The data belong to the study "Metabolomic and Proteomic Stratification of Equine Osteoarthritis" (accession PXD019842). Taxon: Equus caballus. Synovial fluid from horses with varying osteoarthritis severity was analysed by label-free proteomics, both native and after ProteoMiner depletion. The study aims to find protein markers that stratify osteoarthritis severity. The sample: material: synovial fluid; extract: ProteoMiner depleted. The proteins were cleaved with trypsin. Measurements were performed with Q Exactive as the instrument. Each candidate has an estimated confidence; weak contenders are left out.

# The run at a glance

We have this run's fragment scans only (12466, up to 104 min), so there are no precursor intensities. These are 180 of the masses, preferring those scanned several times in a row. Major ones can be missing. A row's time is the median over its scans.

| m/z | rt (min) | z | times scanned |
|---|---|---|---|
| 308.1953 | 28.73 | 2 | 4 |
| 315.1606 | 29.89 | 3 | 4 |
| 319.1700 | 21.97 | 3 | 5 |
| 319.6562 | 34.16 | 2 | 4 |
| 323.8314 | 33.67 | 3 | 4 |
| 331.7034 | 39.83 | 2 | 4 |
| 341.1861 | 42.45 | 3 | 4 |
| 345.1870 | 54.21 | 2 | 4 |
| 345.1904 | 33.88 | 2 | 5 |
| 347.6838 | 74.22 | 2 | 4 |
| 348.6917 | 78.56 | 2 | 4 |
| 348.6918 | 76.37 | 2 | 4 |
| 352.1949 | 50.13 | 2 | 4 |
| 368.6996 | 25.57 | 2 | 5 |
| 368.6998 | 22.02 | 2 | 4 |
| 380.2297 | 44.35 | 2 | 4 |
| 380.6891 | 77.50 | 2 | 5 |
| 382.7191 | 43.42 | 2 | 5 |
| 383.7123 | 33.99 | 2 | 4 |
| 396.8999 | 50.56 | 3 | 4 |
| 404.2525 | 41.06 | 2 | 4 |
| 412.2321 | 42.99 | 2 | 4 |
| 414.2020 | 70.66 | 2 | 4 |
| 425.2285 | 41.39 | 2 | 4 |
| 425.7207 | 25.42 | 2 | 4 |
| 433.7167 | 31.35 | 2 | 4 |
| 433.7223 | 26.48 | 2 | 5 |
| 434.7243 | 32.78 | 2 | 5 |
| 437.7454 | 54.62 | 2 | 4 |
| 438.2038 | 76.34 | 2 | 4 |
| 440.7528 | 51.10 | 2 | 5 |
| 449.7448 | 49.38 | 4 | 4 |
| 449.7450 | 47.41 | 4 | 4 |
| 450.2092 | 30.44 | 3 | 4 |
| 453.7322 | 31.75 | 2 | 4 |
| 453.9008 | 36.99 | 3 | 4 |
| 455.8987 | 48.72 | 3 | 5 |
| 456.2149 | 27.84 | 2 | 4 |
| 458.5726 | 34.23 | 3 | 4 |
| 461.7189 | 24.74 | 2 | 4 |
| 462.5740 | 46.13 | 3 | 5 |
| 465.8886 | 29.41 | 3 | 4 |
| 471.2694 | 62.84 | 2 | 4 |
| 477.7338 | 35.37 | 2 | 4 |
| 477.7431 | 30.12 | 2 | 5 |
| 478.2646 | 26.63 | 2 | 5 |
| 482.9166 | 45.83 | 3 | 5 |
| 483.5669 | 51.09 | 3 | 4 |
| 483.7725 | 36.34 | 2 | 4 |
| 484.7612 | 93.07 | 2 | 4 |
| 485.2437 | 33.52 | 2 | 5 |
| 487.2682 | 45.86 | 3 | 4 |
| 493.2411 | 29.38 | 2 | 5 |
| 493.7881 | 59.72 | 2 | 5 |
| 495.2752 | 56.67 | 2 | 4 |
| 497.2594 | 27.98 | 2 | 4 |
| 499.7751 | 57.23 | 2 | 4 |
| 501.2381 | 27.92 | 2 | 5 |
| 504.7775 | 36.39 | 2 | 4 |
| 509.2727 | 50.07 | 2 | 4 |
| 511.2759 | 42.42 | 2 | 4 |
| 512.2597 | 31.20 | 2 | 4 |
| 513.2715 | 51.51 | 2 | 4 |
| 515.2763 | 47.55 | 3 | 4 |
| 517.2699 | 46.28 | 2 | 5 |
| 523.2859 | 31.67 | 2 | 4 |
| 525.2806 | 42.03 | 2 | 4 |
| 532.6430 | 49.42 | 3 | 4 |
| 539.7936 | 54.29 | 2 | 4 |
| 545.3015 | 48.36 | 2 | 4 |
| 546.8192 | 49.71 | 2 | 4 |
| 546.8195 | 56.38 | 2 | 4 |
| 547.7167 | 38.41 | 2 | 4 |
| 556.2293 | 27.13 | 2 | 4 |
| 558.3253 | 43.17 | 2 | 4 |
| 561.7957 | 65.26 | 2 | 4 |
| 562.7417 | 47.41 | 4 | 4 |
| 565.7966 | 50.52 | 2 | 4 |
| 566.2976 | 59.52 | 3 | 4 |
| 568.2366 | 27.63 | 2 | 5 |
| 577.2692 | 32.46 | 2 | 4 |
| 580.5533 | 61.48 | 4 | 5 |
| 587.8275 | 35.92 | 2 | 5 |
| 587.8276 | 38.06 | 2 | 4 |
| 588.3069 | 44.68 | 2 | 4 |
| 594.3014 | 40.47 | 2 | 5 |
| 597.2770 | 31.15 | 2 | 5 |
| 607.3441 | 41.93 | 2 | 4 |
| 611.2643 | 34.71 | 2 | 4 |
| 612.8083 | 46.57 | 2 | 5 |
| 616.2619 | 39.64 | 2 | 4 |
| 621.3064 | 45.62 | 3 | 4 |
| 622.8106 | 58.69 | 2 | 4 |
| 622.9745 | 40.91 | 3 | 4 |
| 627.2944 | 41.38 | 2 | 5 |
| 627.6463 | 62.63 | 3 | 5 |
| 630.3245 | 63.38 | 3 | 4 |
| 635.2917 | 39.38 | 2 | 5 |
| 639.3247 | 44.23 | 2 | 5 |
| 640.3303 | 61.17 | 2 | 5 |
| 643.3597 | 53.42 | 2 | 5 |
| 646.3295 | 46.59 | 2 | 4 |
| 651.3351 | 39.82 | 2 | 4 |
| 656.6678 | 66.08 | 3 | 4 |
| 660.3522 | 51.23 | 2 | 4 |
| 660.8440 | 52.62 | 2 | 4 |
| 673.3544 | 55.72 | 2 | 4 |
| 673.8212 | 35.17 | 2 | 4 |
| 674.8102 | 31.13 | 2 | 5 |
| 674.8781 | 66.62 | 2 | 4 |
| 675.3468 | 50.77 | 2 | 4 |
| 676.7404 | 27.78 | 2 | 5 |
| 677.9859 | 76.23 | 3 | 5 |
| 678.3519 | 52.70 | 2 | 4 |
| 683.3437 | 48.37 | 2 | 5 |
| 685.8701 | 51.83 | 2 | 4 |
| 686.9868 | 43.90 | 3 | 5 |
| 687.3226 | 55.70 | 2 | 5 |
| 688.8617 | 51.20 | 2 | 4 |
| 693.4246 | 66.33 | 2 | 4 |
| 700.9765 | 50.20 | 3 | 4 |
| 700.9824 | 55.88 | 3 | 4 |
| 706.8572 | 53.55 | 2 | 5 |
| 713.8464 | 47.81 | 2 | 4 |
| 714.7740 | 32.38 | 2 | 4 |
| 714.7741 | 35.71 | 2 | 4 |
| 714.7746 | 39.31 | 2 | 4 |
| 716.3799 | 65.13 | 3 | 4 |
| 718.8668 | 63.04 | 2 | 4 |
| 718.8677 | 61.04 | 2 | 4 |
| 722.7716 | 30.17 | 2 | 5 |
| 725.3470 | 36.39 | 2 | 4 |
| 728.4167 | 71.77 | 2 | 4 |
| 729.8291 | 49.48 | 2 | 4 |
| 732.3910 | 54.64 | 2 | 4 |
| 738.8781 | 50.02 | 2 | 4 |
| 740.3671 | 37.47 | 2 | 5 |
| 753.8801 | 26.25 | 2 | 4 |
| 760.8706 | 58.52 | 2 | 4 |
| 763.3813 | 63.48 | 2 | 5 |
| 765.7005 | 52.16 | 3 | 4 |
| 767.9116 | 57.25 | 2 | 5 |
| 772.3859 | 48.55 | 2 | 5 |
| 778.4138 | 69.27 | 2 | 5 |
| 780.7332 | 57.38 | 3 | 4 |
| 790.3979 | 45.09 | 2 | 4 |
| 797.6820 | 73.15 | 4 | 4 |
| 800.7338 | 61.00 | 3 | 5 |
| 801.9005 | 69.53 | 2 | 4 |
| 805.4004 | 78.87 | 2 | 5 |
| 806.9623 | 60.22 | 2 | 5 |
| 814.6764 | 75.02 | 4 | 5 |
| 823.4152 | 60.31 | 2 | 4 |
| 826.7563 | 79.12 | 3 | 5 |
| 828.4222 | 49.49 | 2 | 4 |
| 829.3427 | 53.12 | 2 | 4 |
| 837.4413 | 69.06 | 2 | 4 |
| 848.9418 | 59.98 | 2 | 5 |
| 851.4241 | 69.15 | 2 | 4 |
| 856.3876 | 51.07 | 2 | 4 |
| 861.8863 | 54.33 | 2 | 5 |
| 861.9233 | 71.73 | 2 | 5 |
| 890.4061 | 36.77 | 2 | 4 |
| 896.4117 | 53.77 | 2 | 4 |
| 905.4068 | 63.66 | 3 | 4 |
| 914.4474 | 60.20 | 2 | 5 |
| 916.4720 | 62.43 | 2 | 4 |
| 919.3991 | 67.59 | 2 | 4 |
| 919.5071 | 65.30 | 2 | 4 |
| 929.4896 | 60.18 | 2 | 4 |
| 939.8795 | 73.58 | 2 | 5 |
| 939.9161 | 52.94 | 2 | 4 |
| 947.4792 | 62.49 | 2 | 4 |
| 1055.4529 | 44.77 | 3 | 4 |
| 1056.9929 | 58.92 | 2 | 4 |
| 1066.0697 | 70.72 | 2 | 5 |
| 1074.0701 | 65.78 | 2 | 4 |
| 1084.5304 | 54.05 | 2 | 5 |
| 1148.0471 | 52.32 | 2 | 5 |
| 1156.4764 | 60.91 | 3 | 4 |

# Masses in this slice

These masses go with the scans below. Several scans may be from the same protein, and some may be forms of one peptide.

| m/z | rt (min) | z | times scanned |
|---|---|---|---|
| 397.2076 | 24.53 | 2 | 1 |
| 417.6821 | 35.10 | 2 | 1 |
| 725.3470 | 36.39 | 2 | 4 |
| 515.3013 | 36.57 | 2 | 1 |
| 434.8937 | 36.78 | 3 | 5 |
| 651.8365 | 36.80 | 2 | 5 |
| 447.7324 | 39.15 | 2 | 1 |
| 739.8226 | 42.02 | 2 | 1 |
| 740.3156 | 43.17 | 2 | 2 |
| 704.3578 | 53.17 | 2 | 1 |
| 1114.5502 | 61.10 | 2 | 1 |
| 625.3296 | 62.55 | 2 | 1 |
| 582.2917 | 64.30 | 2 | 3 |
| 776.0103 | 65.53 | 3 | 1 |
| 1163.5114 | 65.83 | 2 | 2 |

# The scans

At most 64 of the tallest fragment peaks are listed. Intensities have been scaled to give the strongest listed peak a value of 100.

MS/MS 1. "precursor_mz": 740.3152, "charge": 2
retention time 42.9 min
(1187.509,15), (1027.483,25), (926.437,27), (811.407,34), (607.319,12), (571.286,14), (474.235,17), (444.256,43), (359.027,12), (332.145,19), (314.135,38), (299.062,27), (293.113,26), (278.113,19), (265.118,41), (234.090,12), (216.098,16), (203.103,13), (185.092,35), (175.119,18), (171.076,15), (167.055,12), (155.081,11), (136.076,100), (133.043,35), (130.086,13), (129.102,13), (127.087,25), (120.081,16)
Proposed peptides:
1. YEC[Carbamidomethyl]TN[Deamidated]GFYPATR, confident
From: Complement factor H (CFH, F7E3H8)
Peak labels:
(1187.509,15) y(10), (1027.483,25) y(9), (926.437,27) y(8), (811.407,34) y(7), (607.319,12) y(5), (571.286,14) none, (474.235,17) none, (444.256,43) y(4), (359.027,12) none, (332.145,19) none, (314.135,38) none, (299.062,27) none, (293.113,26) b(2), (278.113,19) none, (265.118,41) a(2), (234.090,12) none, (216.098,16) none, (203.103,13) none, (185.092,35) none, (175.119,18) y(1), (171.076,15) none, (167.055,12) none, (155.081,11) none, (136.076,100) immonium Y, (133.043,35) immonium C(cam), (130.086,13) none, (129.102,13) none, (127.087,25) none, (120.081,16) immonium F

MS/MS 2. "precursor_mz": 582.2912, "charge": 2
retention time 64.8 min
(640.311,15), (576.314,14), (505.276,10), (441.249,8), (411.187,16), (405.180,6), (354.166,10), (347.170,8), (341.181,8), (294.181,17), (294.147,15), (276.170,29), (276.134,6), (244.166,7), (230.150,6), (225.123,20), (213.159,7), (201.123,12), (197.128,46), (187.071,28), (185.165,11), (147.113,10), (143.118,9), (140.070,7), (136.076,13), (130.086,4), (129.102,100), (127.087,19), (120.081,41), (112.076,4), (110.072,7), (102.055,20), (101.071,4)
Proposed peptides:
1. Q[Ammonia-loss]LEGLAFQM[Oxidation]K, leaning
From: Apolipoprotein A-IV (APOA4, A0A5F5PEE6), if the peptide is right
Peak labels:
(640.311,15) y(5), (576.314,14) y(5)-CH4SO, (505.276,10) y(4)-CH4SO, (441.249,8) none, (411.187,16) b(4), (405.180,6) y(3)-NH3, (354.166,10) b(3), (347.170,8) internal AFQ, (341.181,8) none, (294.181,17) none, (294.147,15) y(2), (276.170,29) none, (276.134,6) none, (244.166,7) none, (230.150,6) y(2)-CH4SO, (225.123,20) b(2), (213.159,7) none, (201.123,12) none, (197.128,46) a(2), (187.071,28) none, (185.165,11) none, (147.113,10) y(1), (143.118,9) none, (140.070,7) none, (136.076,13) none, (130.086,4) y(1)-NH3, (129.102,100) y(1)-H2O, (127.087,19) none, (120.081,41) immonium F, (112.076,4) none, (110.072,7) none, (102.055,20) immonium E, (101.071,4) immonium Q

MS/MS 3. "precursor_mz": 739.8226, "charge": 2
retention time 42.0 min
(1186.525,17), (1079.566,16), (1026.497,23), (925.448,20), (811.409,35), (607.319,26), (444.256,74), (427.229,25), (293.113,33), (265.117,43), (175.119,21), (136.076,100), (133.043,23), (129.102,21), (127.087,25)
Against scan 1, this peptide measures about 0.99 Da lighter. Shared peaks include scan 1's b(2), y(1), y(4), y(5) and y(7). Moved by the same mass: that scan's y(8) to 925.448, y(9) to 1026.497, y(10) to 1186.525.
Proposed peptides:
1. YEC[Carbamidomethyl]TNGFYPATR, confident
From: Complement factor H (CFH, F7E3H8)
Peak labels:
(1186.525,17) y(10), (1079.566,16) none, (1026.497,23) y(9), (925.448,20) y(8), (811.409,35) y(7), (607.319,26) y(5), (444.256,74) y(4), (427.229,25) y(4)-NH3, (293.113,33) b(2), (265.117,43) a(2), (175.119,21) y(1), (136.076,100) immonium Y, (133.043,23) immonium C(cam), (129.102,21) none, (127.087,25) none

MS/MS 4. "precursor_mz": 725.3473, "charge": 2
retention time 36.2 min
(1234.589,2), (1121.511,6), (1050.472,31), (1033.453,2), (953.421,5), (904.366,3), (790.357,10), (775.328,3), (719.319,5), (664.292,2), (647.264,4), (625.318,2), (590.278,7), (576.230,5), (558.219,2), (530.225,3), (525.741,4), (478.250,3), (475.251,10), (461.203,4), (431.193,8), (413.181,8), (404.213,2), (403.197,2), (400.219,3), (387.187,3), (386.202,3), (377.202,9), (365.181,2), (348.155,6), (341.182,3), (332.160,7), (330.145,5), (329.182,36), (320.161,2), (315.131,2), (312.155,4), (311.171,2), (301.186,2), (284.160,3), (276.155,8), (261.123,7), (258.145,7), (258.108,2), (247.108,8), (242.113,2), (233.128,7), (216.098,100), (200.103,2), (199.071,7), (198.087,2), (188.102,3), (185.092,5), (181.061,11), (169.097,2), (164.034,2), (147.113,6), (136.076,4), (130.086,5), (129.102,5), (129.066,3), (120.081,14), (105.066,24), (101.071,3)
Proposed peptides:
1. SQLAPYAEDAQEK, confident
From: Apolipoprotein A-IV (APOA4, A0A5F5PEE6)
Peak labels:
(1234.589,2) y(11), (1121.511,6) y(10), (1050.472,31) y(9), (1033.453,2) y(9)-NH3, (953.421,5) y(8), (904.366,3) none, (790.357,10) y(7), (775.328,3) none, (719.319,5) y(6), (664.292,2) none, (647.264,4) internal PYAEDA, (625.318,2) none, (590.278,7) y(5), (576.230,5) internal PYAED, (558.219,2) none, (530.225,3) none, (525.741,4) y(9)++, (478.250,3) none, (475.251,10) y(4), (461.203,4) internal PYAE, (431.193,8) none, (413.181,8) none, (404.213,2) y(3), (403.197,2) internal APYA, (400.219,3) b(4), (387.187,3) y(3)-NH3, (386.202,3) y(3)-H2O, (377.202,9) none, (365.181,2) none, (348.155,6) none, (341.182,3) none, (332.160,7) internal APY, (330.145,5) none, (329.182,36) b(3), (320.161,2) none, (315.131,2) internal DAQ, (312.155,4) b(3)-NH3, (311.171,2) b(3)-H2O, (301.186,2) a(3), (284.160,3) none, (276.155,8) y(2), (261.123,7) internal PY, (258.145,7) y(2)-H2O, (258.108,2) internal QE, (247.108,8) none, (242.113,2) none, (233.128,7) internal PY-CO, (216.098,100) b(2), (200.103,2) internal AQ, (199.071,7) b(2)-NH3, (198.087,2) b(2)-H2O, (188.102,3) a(2), (185.092,5) none, (181.061,11) none, (169.097,2) internal AP, (164.034,2) none, (147.113,6) y(1), (136.076,4) immonium Y, (130.086,5) y(1)-NH3, (129.102,5) y(1)-H2O, (129.066,3) none, (120.081,14) none, (105.066,24) none, (101.071,3) immonium Q

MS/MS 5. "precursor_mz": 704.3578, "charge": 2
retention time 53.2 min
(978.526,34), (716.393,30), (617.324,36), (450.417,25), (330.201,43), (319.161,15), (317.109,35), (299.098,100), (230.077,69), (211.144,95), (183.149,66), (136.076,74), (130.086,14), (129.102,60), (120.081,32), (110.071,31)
Proposed peptides:
1. DNSIYVVANIGDK, confident
From: Pantetheinase (VNN1, F6Z129)
Peak labels:
(978.526,34) y(9), (716.393,30) y(7), (617.324,36) y(6), (450.417,25) none, (330.201,43) none, (319.161,15) y(3), (317.109,35) b(3), (299.098,100) b(3)-H2O, (230.077,69) b(2), (211.144,95) none, (183.149,66) none, (136.076,74) immonium Y, (130.086,14) y(1)-NH3, (129.102,60) y(1)-H2O, (120.081,32) none, (110.071,31) none

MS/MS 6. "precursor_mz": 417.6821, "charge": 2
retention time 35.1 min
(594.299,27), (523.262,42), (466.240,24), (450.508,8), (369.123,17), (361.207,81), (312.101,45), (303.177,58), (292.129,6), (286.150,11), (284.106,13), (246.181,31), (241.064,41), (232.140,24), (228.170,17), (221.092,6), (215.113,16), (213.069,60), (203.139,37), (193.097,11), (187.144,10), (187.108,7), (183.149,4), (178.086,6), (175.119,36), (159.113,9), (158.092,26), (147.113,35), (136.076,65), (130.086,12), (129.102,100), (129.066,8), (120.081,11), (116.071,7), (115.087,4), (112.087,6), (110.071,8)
Proposed peptides:
1. C[Pyro-carbamidomethyl]PAGYAGR, leaning
From: Coagulation factor XII (F12, F7DGR1), if the peptide is right
Peak labels:
(594.299,27) y(6), (523.262,42) y(5), (466.240,24) y(4), (450.508,8) none, (369.123,17) b(4), (361.207,81) none, (312.101,45) b(3), (303.177,58) y(3), (292.129,6) internal AGY, (286.150,11) y(3)-NH3, (284.106,13) a(3), (246.181,31) none, (241.064,41) b(2), (232.140,24) y(2), (228.170,17) none, (221.092,6) internal GY, (215.113,16) y(2)-NH3, (213.069,60) a(2), (203.139,37) none, (193.097,11) internal GY-CO, (187.144,10) none, (187.108,7) none, (183.149,4) none, (178.086,6) none, (175.119,36) y(1), (159.113,9) none, (158.092,26) y(1)-NH3, (147.113,35) none, (136.076,65) immonium Y, (130.086,12) none, (129.102,100) none, (129.066,8) internal AG, (120.081,11) none, (116.071,7) none, (115.087,4) none, (112.087,6) immonium R-NH3, (110.071,8) none

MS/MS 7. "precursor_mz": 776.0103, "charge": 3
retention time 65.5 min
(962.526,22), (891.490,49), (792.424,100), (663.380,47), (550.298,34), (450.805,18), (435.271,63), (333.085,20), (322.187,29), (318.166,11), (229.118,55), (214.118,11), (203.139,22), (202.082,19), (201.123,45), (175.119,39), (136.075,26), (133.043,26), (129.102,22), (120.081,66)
Proposed peptides:
1. EVVNSEDGSDC[Carbamidomethyl]GDAVELDLFR, fairly confident
From: Fibrinogen alpha chain (FGA, A0A3Q2HTG2)
Peak labels:
(962.526,22) y(8), (891.490,49) y(7), (792.424,100) y(6), (663.380,47) y(5), (550.298,34) y(4), (450.805,18) none, (435.271,63) y(3), (333.085,20) internal DC[Carbamidomethyl]G, (322.187,29) y(2), (318.166,11) none, (229.118,55) b(2), (214.118,11) internal VN, (203.139,22) none, (202.082,19) internal NS, (201.123,45) a(2), (175.119,39) y(1), (136.075,26) none, (133.043,26) immonium C(cam), (129.102,22) none, (120.081,66) immonium F

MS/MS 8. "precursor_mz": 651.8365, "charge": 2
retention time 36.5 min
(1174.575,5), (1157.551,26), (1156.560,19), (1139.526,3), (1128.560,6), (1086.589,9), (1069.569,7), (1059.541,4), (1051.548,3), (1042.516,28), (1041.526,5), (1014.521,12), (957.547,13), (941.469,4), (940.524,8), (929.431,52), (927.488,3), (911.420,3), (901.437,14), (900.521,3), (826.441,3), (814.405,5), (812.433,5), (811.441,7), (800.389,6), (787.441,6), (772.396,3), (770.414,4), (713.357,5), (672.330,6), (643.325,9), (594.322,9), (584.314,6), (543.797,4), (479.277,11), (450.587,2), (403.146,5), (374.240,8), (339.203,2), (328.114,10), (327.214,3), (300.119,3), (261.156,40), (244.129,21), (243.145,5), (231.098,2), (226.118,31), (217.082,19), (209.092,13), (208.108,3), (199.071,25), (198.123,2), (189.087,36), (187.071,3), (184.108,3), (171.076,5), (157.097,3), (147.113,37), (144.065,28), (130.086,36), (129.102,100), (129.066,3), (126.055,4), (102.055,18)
Proposed peptides:
1. DTEGLRQELNK, confident
From: Apolipoprotein A-I (APOA1, A0A9L0RR06)
Peak labels:
(1174.575,5) none, (1157.551,26) none, (1156.560,19) b(10), (1139.526,3) b(10)-NH3, (1128.560,6) a(10), (1086.589,9) y(9), (1069.569,7) y(9)-NH3, (1059.541,4) none, (1051.548,3) none, (1042.516,28) b(9), (1041.526,5) none, (1014.521,12) a(9), (957.547,13) y(8), (941.469,4) none, (940.524,8) y(8)-NH3, (929.431,52) b(8), (927.488,3) none, (911.420,3) b(8)-H2O, (901.437,14) a(8), (900.521,3) y(7), (826.441,3) none, (814.405,5) none, (812.433,5) none, (811.441,7) none, (800.389,6) b(7), (787.441,6) y(6), (772.396,3) a(7), (770.414,4) y(6)-NH3, (713.357,5) none, (672.330,6) b(6), (643.325,9) parent-NH3++, (594.322,9) y(10)++, (584.314,6) none, (543.797,4) y(9)++, (479.277,11) y(8)++, (450.587,2) none, (403.146,5) b(4), (374.240,8) y(3), (339.203,2) none, (328.114,10) b(3)-H2O, (327.214,3) internal GLR, (300.119,3) none, (261.156,40) y(2), (244.129,21) y(2)-NH3, (243.145,5) y(2)-H2O, (231.098,2) internal TE, (226.118,31) none, (217.082,19) b(2), (209.092,13) none, (208.108,3) none, (199.071,25) b(2)-H2O, (198.123,2) none, (189.087,36) a(2), (187.071,3) internal EG, (184.108,3) none, (171.076,5) none, (157.097,3) none, (147.113,37) y(1), (144.065,28) none, (130.086,36) y(1)-NH3, (129.102,100) y(1)-H2O, (129.066,3) none, (126.055,4) none, (102.055,18) immonium E

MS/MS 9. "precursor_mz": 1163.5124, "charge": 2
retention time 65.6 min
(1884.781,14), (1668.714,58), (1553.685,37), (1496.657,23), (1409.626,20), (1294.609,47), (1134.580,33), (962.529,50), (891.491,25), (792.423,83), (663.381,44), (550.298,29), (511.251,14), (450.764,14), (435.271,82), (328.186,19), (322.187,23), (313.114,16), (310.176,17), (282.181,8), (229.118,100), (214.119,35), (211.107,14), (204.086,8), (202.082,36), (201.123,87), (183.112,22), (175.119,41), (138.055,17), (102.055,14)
The same neutral mass as scan 7, in a different charge state and at about the same time. Shared peaks include scan 7's y(1), y(2), y(3), y(4), y(5), y(6), y(7) and y(8).
Proposed peptides:
1. EVVNSEDGSDC[Carbamidomethyl]GDAVELDLFR, confident
From: Fibrinogen alpha chain (FGA, A0A3Q2HTG2)
Peak labels:
(1884.781,14) y(17), (1668.714,58) y(15), (1553.685,37) y(14), (1496.657,23) y(13), (1409.626,20) y(12), (1294.609,47) y(11), (1134.580,33) y(10), (962.529,50) y(8), (891.491,25) y(7), (792.423,83) y(6), (663.381,44) y(5), (550.298,29) y(4), (511.251,14) b(5)-H2O, (450.764,14) none, (435.271,82) y(3), (328.186,19) b(3), (322.187,23) y(2), (313.114,16) none, (310.176,17) b(3)-H2O, (282.181,8) none, (229.118,100) b(2), (214.119,35) internal VN, (211.107,14) b(2)-H2O, (204.086,8) none, (202.082,36) internal NS, (201.123,87) a(2), (183.112,22) none, (175.119,41) y(1), (138.055,17) none, (102.055,14) a(1)

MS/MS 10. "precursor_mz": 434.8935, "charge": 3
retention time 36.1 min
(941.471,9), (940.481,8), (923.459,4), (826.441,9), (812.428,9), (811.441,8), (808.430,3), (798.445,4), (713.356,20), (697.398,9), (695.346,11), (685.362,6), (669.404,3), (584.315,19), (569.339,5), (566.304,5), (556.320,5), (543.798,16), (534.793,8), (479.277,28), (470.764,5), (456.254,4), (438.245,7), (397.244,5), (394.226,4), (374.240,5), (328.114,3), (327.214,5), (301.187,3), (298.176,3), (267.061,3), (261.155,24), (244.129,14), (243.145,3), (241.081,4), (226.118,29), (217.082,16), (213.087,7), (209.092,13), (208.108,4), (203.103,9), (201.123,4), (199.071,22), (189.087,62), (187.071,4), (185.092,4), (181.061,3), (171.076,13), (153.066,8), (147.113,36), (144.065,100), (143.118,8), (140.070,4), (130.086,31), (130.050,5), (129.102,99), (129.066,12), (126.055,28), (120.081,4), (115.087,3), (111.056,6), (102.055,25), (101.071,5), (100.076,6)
Same neutral mass as scan 8, in a different charge state and at about the same time. The peaks in common include that scan's b(2), y(1), y(2), y(3), y(8)++ and y(9)++.
Proposed peptides:
1. DTEGLRQELNK, confident
From: Apolipoprotein A-I (APOA1, A0A9L0RR06)
Peak labels:
(941.471,9) none, (940.481,8) none, (923.459,4) none, (826.441,9) none, (812.428,9) none, (811.441,8) none, (808.430,3) none, (798.445,4) none, (713.356,20) none, (697.398,9) none, (695.346,11) none, (685.362,6) none, (669.404,3) none, (584.315,19) none, (569.339,5) none, (566.304,5) none, (556.320,5) none, (543.798,16) y(9)++, (534.793,8) y(9)-H2O++, (479.277,28) y(8)++, (470.764,5) y(8)-NH3++, (456.254,4) internal EGLR, (438.245,7) none, (397.244,5) none, (394.226,4) y(6)++, (374.240,5) y(3), (328.114,3) b(3)-H2O, (327.214,5) internal GLR, (301.187,3) none, (298.176,3) none, (267.061,3) none, (261.155,24) y(2), (244.129,14) y(2)-NH3, (243.145,3) y(2)-H2O, (241.081,4) none, (226.118,29) none, (217.082,16) b(2), (213.087,7) none, (209.092,13) none, (208.108,4) none, (203.103,9) none, (201.123,4) none, (199.071,22) b(2)-H2O, (189.087,62) a(2), (187.071,4) none, (185.092,4) none, (181.061,3) none, (171.076,13) none, (153.066,8) none, (147.113,36) y(1), (144.065,100) none, (143.118,8) none, (140.070,4) none, (130.086,31) y(1)-NH3, (130.050,5) none, (129.102,99) y(1)-H2O, (129.066,12) none, (126.055,28) none, (120.081,4) none, (115.087,3) none, (111.056,6) none, (102.055,25) immonium E, (101.071,5) immonium Q, (100.076,6) none

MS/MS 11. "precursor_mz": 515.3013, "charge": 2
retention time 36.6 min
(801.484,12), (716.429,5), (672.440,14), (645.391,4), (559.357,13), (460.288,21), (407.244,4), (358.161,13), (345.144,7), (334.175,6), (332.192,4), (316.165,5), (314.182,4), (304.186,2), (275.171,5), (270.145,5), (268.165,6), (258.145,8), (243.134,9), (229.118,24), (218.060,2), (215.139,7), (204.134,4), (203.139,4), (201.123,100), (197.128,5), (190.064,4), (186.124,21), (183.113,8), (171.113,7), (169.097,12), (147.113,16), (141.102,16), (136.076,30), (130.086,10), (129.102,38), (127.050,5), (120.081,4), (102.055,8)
Proposed peptides:
1. DLELVK[Carbamidomethyl]QK, leaning
From: Apolipoprotein A-I (APOA1, A0A9L0RR06), if the peptide is right
Peak labels:
(801.484,12) y(6), (716.429,5) none, (672.440,14) y(5), (645.391,4) none, (559.357,13) y(4), (460.288,21) y(3), (407.244,4) none, (358.161,13) b(3), (345.144,7) none, (334.175,6) none, (332.192,4) none, (316.165,5) none, (314.182,4) internal K[Carbamidomethyl]Q, (304.186,2) none, (275.171,5) y(2), (270.145,5) none, (268.165,6) none, (258.145,8) y(2)-NH3, (243.134,9) internal LE, (229.118,24) b(2), (218.060,2) none, (215.139,7) internal LE-CO, (204.134,4) none, (203.139,4) none, (201.123,100) a(2), (197.128,5) none, (190.064,4) none, (186.124,21) none, (183.113,8) none, (171.113,7) none, (169.097,12) none, (147.113,16) y(1), (141.102,16) none, (136.076,30) none, (130.086,10) y(1)-NH3, (129.102,38) y(1)-H2O, (127.050,5) none, (120.081,4) none, (102.055,8) immonium E

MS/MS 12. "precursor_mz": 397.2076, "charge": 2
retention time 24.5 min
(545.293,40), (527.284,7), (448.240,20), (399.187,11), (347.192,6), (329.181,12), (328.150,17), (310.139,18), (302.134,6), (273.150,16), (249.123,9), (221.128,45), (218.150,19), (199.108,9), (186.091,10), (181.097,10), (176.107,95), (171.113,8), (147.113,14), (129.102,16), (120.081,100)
Proposed peptides:
1. FTPTEAK, confident
From: Complement component C9 (C9, P48770)
Peak labels:
(545.293,40) y(5), (527.284,7) y(5)-H2O, (448.240,20) y(4), (399.187,11) internal PTEA, (347.192,6) y(3), (329.181,12) y(3)-H2O, (328.150,17) internal PTE, (310.139,18) internal PTE-H2O, (302.134,6) internal TEA, (273.150,16) y(5)++, (249.123,9) b(2), (221.128,45) a(2), (218.150,19) y(2), (199.108,9) internal TP, (186.091,10) none, (181.097,10) internal TP-H2O, (176.107,95) none, (171.113,8) internal TP-CO, (147.113,14) y(1), (129.102,16) y(1)-H2O, (120.081,100) immonium F

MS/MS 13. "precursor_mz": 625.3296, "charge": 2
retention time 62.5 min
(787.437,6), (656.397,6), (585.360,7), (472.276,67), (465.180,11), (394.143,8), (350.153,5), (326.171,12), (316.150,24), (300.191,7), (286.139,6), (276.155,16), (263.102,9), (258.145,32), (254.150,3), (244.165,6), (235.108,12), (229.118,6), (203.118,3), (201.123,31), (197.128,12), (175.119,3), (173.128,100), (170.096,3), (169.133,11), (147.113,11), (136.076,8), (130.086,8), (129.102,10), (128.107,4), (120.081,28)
Proposed peptides:
1. SLDFMAIPVEK, confident
From: Alpha-2-macroglobulin (A2M, F6QAD8)
Peak labels:
(787.437,6) y(7), (656.397,6) y(6), (585.360,7) y(5), (472.276,67) y(4), (465.180,11) internal DFMA, (394.143,8) internal DFM, (350.153,5) internal FMA, (326.171,12) internal PVE, (316.150,24) b(3), (300.191,7) none, (286.139,6) none, (276.155,16) y(2), (263.102,9) internal DF, (258.145,32) y(2)-H2O, (254.150,3) none, (244.165,6) none, (235.108,12) internal DF-CO, (229.118,6) internal LD, (203.118,3) none, (201.123,31) b(2), (197.128,12) internal PV, (175.119,3) none, (173.128,100) a(2), (170.096,3) none, (169.133,11) internal PV-CO, (147.113,11) y(1), (136.076,8) none, (130.086,8) y(1)-NH3, (129.102,10) y(1)-H2O, (128.107,4) none, (120.081,28) immonium F

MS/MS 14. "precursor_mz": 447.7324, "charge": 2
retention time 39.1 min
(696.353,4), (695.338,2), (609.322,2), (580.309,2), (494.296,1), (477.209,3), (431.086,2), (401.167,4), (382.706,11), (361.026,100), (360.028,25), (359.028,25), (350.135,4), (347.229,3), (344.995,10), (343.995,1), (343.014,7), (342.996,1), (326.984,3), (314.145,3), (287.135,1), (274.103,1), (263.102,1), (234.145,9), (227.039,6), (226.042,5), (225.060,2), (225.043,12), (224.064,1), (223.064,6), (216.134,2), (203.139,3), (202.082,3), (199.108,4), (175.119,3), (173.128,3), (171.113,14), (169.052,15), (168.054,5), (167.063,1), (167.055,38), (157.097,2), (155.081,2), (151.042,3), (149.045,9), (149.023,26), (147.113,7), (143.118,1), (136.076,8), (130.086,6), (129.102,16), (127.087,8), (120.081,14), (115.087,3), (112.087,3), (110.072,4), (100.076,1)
Proposed peptides:
1. PTSDLFSK, leaning
From: UBC core domain-containing protein (A0A9L0R5S6), if the peptide is right
Peak labels:
(696.353,4) y(6), (695.338,2) none, (609.322,2) y(5), (580.309,2) none, (494.296,1) y(4), (477.209,3) none, (431.086,2) none, (401.167,4) b(4), (382.706,11) none, (361.026,100) none, (360.028,25) none, (359.028,25) none, (350.135,4) none, (347.229,3) none, (344.995,10) none, (343.995,1) none, (343.014,7) none, (342.996,1) none, (326.984,3) none, (314.145,3) none, (287.135,1) none, (274.103,1) none, (263.102,1) none, (234.145,9) y(2), (227.039,6) none, (226.042,5) none, (225.060,2) none, (225.043,12) none, (224.064,1) none, (223.064,6) none, (216.134,2) y(2)-H2O, (203.139,3) none, (202.082,3) none, (199.108,4) b(2), (175.119,3) none, (173.128,3) none, (171.113,14) a(2), (169.052,15) none, (168.054,5) none, (167.063,1) none, (167.055,38) none, (157.097,2) none, (155.081,2) none, (151.042,3) none, (149.045,9) none, (149.023,26) none, (147.113,7) y(1), (143.118,1) none, (136.076,8) none, (130.086,6) y(1)-NH3, (129.102,16) y(1)-H2O, (127.087,8) none, (120.081,14) immonium F, (115.087,3) none, (112.087,3) none, (110.072,4) none, (100.076,1) none

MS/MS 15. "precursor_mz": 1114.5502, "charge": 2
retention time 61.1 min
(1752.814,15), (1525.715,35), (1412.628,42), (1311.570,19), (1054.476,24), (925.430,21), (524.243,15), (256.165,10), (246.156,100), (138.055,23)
Proposed peptides:
1. AALGYNILTQEESQSVYDAR, fairly confident
From: Complement C8 alpha chain (C8A, A0A5F5PQS3)
Peak labels:
(1752.814,15) y(15), (1525.715,35) y(13), (1412.628,42) y(12), (1311.570,19) y(11), (1054.476,24) y(9), (925.430,21) y(8), (524.243,15) y(4), (256.165,10) b(3), (246.156,100) y(2), (138.055,23) none

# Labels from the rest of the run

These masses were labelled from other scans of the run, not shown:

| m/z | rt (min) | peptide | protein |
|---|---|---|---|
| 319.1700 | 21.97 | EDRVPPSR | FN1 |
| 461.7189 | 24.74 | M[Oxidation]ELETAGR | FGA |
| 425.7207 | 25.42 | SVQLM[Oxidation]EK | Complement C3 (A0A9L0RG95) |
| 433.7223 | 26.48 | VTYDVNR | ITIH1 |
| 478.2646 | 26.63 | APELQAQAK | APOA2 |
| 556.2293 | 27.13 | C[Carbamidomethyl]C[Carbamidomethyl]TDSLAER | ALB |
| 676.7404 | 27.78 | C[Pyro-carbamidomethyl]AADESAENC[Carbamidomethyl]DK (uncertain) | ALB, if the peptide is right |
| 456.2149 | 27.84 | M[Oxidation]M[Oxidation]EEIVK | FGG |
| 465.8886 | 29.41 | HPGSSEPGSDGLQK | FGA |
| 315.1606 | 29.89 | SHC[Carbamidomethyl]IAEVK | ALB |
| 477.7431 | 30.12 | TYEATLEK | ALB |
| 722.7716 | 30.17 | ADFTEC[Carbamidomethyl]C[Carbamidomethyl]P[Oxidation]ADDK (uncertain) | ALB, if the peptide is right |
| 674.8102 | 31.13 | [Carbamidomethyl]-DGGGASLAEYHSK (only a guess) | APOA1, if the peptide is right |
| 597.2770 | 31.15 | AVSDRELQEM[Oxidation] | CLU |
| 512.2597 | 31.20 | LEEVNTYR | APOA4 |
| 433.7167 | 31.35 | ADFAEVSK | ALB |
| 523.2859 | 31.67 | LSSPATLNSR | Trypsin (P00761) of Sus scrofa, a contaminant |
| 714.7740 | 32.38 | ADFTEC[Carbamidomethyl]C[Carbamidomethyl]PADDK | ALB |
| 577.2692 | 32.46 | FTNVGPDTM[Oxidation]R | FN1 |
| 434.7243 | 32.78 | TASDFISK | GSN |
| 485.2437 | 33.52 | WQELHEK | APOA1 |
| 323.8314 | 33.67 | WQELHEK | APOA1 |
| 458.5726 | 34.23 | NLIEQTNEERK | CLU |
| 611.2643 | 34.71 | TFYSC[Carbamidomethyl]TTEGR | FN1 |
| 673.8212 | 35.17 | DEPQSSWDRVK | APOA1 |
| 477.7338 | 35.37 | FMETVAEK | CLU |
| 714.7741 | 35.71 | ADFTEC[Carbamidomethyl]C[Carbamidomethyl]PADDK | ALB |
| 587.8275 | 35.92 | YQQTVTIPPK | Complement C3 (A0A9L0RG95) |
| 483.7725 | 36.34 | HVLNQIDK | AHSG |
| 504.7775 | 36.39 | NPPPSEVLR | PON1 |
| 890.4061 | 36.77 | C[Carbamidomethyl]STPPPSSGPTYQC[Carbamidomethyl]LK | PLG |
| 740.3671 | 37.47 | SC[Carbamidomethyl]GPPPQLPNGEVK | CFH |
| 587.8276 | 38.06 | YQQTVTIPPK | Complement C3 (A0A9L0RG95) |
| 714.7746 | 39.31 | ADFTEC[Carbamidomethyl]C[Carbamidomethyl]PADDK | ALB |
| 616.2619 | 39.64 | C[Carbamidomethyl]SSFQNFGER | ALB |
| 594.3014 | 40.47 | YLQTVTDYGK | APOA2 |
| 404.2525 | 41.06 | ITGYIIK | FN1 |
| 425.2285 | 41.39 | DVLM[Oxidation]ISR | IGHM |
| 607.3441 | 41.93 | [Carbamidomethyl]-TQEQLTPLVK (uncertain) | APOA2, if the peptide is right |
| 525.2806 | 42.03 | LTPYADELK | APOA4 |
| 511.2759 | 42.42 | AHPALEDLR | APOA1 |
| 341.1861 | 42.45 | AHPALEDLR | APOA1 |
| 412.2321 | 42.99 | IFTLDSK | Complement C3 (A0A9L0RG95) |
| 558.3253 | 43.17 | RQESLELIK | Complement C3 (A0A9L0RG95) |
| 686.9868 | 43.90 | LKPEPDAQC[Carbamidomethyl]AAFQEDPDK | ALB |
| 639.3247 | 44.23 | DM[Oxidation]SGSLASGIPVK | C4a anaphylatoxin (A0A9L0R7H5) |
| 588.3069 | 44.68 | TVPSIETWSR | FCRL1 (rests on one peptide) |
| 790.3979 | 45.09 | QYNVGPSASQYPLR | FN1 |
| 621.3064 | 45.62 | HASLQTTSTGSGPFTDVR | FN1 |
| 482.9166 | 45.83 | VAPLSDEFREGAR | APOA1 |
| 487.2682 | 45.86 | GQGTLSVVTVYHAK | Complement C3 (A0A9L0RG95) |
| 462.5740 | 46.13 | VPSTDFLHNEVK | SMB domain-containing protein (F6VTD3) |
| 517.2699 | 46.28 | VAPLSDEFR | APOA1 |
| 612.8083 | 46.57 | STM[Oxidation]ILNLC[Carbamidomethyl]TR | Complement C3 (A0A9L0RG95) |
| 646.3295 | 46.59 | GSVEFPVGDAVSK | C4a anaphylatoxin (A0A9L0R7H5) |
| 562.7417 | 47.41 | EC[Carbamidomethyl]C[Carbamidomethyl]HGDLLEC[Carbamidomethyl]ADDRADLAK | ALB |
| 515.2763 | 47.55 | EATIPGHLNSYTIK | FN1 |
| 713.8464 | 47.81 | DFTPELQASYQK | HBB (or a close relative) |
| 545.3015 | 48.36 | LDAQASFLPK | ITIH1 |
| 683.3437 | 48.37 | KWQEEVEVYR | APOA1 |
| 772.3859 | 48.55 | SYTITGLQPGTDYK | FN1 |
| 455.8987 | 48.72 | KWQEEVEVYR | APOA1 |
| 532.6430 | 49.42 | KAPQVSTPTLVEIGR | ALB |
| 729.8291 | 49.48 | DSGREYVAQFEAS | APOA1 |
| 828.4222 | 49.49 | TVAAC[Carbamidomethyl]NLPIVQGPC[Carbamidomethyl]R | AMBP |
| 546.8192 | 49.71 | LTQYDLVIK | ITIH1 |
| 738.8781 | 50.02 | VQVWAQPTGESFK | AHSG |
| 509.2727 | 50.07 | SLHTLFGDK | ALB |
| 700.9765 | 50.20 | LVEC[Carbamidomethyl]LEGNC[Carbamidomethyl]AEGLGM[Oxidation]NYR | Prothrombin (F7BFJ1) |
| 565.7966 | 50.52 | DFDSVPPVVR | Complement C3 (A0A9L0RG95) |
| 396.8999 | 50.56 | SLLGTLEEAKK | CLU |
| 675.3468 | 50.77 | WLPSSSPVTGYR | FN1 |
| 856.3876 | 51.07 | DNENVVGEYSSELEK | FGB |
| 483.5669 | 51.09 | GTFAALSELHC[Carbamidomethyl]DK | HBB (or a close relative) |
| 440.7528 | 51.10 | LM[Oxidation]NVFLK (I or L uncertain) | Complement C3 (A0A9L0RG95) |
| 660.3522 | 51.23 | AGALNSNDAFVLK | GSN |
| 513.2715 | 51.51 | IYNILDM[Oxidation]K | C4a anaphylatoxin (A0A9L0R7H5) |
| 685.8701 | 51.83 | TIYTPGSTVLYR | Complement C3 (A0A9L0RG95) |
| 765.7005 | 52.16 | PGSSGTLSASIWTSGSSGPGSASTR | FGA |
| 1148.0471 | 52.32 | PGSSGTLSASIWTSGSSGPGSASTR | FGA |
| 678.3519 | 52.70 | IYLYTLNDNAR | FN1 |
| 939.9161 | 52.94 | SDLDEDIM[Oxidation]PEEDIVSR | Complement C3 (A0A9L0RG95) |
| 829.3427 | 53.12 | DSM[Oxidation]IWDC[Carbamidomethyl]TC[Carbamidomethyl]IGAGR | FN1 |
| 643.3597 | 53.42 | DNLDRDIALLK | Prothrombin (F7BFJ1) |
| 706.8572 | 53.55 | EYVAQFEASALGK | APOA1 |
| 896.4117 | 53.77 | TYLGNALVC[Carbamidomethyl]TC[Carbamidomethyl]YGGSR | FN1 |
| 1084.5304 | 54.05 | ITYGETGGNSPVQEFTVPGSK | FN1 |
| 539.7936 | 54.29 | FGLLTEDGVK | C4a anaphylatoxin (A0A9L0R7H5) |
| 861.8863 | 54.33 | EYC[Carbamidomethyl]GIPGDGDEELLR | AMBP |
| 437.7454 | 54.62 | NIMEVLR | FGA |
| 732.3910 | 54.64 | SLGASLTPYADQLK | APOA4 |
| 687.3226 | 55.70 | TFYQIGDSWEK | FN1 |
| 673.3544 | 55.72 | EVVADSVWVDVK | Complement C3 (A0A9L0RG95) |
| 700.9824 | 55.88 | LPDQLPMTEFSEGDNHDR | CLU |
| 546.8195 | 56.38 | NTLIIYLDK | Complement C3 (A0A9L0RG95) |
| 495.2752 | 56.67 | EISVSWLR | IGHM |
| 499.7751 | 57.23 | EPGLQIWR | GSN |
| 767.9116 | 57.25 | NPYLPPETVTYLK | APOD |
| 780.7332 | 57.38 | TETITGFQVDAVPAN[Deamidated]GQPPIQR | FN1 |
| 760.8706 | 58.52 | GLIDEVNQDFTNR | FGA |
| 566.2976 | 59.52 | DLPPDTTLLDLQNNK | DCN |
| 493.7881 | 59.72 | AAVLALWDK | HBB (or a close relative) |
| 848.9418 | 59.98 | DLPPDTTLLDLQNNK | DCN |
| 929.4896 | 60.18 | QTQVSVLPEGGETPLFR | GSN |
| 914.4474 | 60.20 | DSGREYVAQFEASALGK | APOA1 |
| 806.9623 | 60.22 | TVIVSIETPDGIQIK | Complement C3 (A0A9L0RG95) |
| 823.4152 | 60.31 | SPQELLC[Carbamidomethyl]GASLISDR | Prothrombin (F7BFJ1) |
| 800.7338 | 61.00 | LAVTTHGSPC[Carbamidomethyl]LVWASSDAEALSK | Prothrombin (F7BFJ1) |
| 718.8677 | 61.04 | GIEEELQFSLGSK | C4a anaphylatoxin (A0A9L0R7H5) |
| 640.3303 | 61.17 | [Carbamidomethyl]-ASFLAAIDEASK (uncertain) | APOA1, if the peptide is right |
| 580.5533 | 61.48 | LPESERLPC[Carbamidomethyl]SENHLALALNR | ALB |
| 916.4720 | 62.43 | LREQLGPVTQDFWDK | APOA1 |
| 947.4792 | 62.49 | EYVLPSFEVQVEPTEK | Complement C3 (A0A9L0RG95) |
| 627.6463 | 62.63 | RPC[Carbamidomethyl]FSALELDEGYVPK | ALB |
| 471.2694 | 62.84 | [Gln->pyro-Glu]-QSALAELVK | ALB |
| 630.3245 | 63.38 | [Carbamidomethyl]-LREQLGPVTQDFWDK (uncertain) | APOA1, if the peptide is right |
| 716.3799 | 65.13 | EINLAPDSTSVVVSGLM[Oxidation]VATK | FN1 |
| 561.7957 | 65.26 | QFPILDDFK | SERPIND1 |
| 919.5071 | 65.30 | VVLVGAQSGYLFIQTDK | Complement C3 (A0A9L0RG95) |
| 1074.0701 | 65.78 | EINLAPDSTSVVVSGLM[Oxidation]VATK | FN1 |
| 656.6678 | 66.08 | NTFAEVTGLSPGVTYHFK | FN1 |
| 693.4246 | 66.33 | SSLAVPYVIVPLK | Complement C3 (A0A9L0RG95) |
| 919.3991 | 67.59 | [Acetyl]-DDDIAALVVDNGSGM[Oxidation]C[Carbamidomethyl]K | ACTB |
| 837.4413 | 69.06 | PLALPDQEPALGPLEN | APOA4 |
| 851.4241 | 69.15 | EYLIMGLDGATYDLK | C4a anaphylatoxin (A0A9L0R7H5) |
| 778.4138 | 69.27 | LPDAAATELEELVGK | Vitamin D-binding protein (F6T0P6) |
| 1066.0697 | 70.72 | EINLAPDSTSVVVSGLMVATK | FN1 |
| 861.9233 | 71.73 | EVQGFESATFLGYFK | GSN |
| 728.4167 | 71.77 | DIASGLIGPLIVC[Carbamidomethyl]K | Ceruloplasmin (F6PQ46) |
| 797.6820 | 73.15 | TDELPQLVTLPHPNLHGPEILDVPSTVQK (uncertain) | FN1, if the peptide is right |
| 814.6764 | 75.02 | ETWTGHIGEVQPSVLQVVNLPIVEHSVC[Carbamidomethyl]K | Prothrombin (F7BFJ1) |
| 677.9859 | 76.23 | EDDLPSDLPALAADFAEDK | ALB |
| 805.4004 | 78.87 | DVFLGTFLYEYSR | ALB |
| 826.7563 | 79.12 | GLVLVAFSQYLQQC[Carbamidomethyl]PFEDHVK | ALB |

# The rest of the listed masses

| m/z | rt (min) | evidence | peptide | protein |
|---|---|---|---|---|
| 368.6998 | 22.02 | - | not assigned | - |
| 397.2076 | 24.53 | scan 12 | FTPTEAK | C9 |
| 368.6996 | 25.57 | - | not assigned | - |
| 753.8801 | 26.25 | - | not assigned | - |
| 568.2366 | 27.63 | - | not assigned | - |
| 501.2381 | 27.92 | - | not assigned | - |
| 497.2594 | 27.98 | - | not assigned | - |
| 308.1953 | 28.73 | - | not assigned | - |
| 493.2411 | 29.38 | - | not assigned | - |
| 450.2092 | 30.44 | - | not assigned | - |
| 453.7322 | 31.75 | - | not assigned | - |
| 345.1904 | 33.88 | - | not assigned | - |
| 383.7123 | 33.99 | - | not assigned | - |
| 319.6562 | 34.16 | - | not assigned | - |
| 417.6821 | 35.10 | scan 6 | C[Pyro-carbamidomethyl]PAGYAGR (uncertain) | F12, if the peptide is right |
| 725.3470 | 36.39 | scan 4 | SQLAPYAEDAQEK | APOA4 |
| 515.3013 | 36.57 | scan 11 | DLELVK[Carbamidomethyl]QK (uncertain) | APOA1, if the peptide is right |
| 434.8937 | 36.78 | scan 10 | DTEGLRQELNK | APOA1 |
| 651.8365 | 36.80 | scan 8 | DTEGLRQELNK | APOA1 |
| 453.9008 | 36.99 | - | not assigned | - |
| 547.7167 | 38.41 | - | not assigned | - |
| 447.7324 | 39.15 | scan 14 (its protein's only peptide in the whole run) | PTSDLFSK (uncertain) | UBC core domain-containing protein (A0A9L0R5S6), if the peptide is right (rests on one peptide) |
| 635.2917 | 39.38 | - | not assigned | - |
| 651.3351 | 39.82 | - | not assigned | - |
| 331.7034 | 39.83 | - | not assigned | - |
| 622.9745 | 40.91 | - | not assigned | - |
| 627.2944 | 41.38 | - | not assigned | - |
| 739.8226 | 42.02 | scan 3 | YEC[Carbamidomethyl]TNGFYPATR | CFH |
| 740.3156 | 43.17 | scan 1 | YEC[Carbamidomethyl]TN[Deamidated]GFYPATR | CFH |
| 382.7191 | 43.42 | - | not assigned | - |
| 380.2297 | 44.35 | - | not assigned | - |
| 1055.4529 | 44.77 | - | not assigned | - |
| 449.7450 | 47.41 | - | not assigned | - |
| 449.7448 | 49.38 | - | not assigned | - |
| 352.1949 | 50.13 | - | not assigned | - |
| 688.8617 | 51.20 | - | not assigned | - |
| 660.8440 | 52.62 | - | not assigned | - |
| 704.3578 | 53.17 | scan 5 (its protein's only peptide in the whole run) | DNSIYVVANIGDK | VNN1 (rests on one peptide) |
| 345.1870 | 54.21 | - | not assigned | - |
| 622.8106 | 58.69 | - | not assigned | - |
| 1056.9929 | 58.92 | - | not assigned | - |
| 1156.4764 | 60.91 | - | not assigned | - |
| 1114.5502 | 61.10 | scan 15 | AALGYNILTQEESQSVYDAR | C8A |
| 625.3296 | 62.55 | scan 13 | SLDFMAIPVEK | A2M |
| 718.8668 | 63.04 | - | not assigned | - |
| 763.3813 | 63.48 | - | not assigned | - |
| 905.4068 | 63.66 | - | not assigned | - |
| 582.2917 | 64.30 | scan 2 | Q[Ammonia-loss]LEGLAFQM[Oxidation]K (uncertain) | APOA4, if the peptide is right |
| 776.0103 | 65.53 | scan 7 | EVVNSEDGSDC[Carbamidomethyl]GDAVELDLFR | FGA |
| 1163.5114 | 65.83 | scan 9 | EVVNSEDGSDC[Carbamidomethyl]GDAVELDLFR | FGA |
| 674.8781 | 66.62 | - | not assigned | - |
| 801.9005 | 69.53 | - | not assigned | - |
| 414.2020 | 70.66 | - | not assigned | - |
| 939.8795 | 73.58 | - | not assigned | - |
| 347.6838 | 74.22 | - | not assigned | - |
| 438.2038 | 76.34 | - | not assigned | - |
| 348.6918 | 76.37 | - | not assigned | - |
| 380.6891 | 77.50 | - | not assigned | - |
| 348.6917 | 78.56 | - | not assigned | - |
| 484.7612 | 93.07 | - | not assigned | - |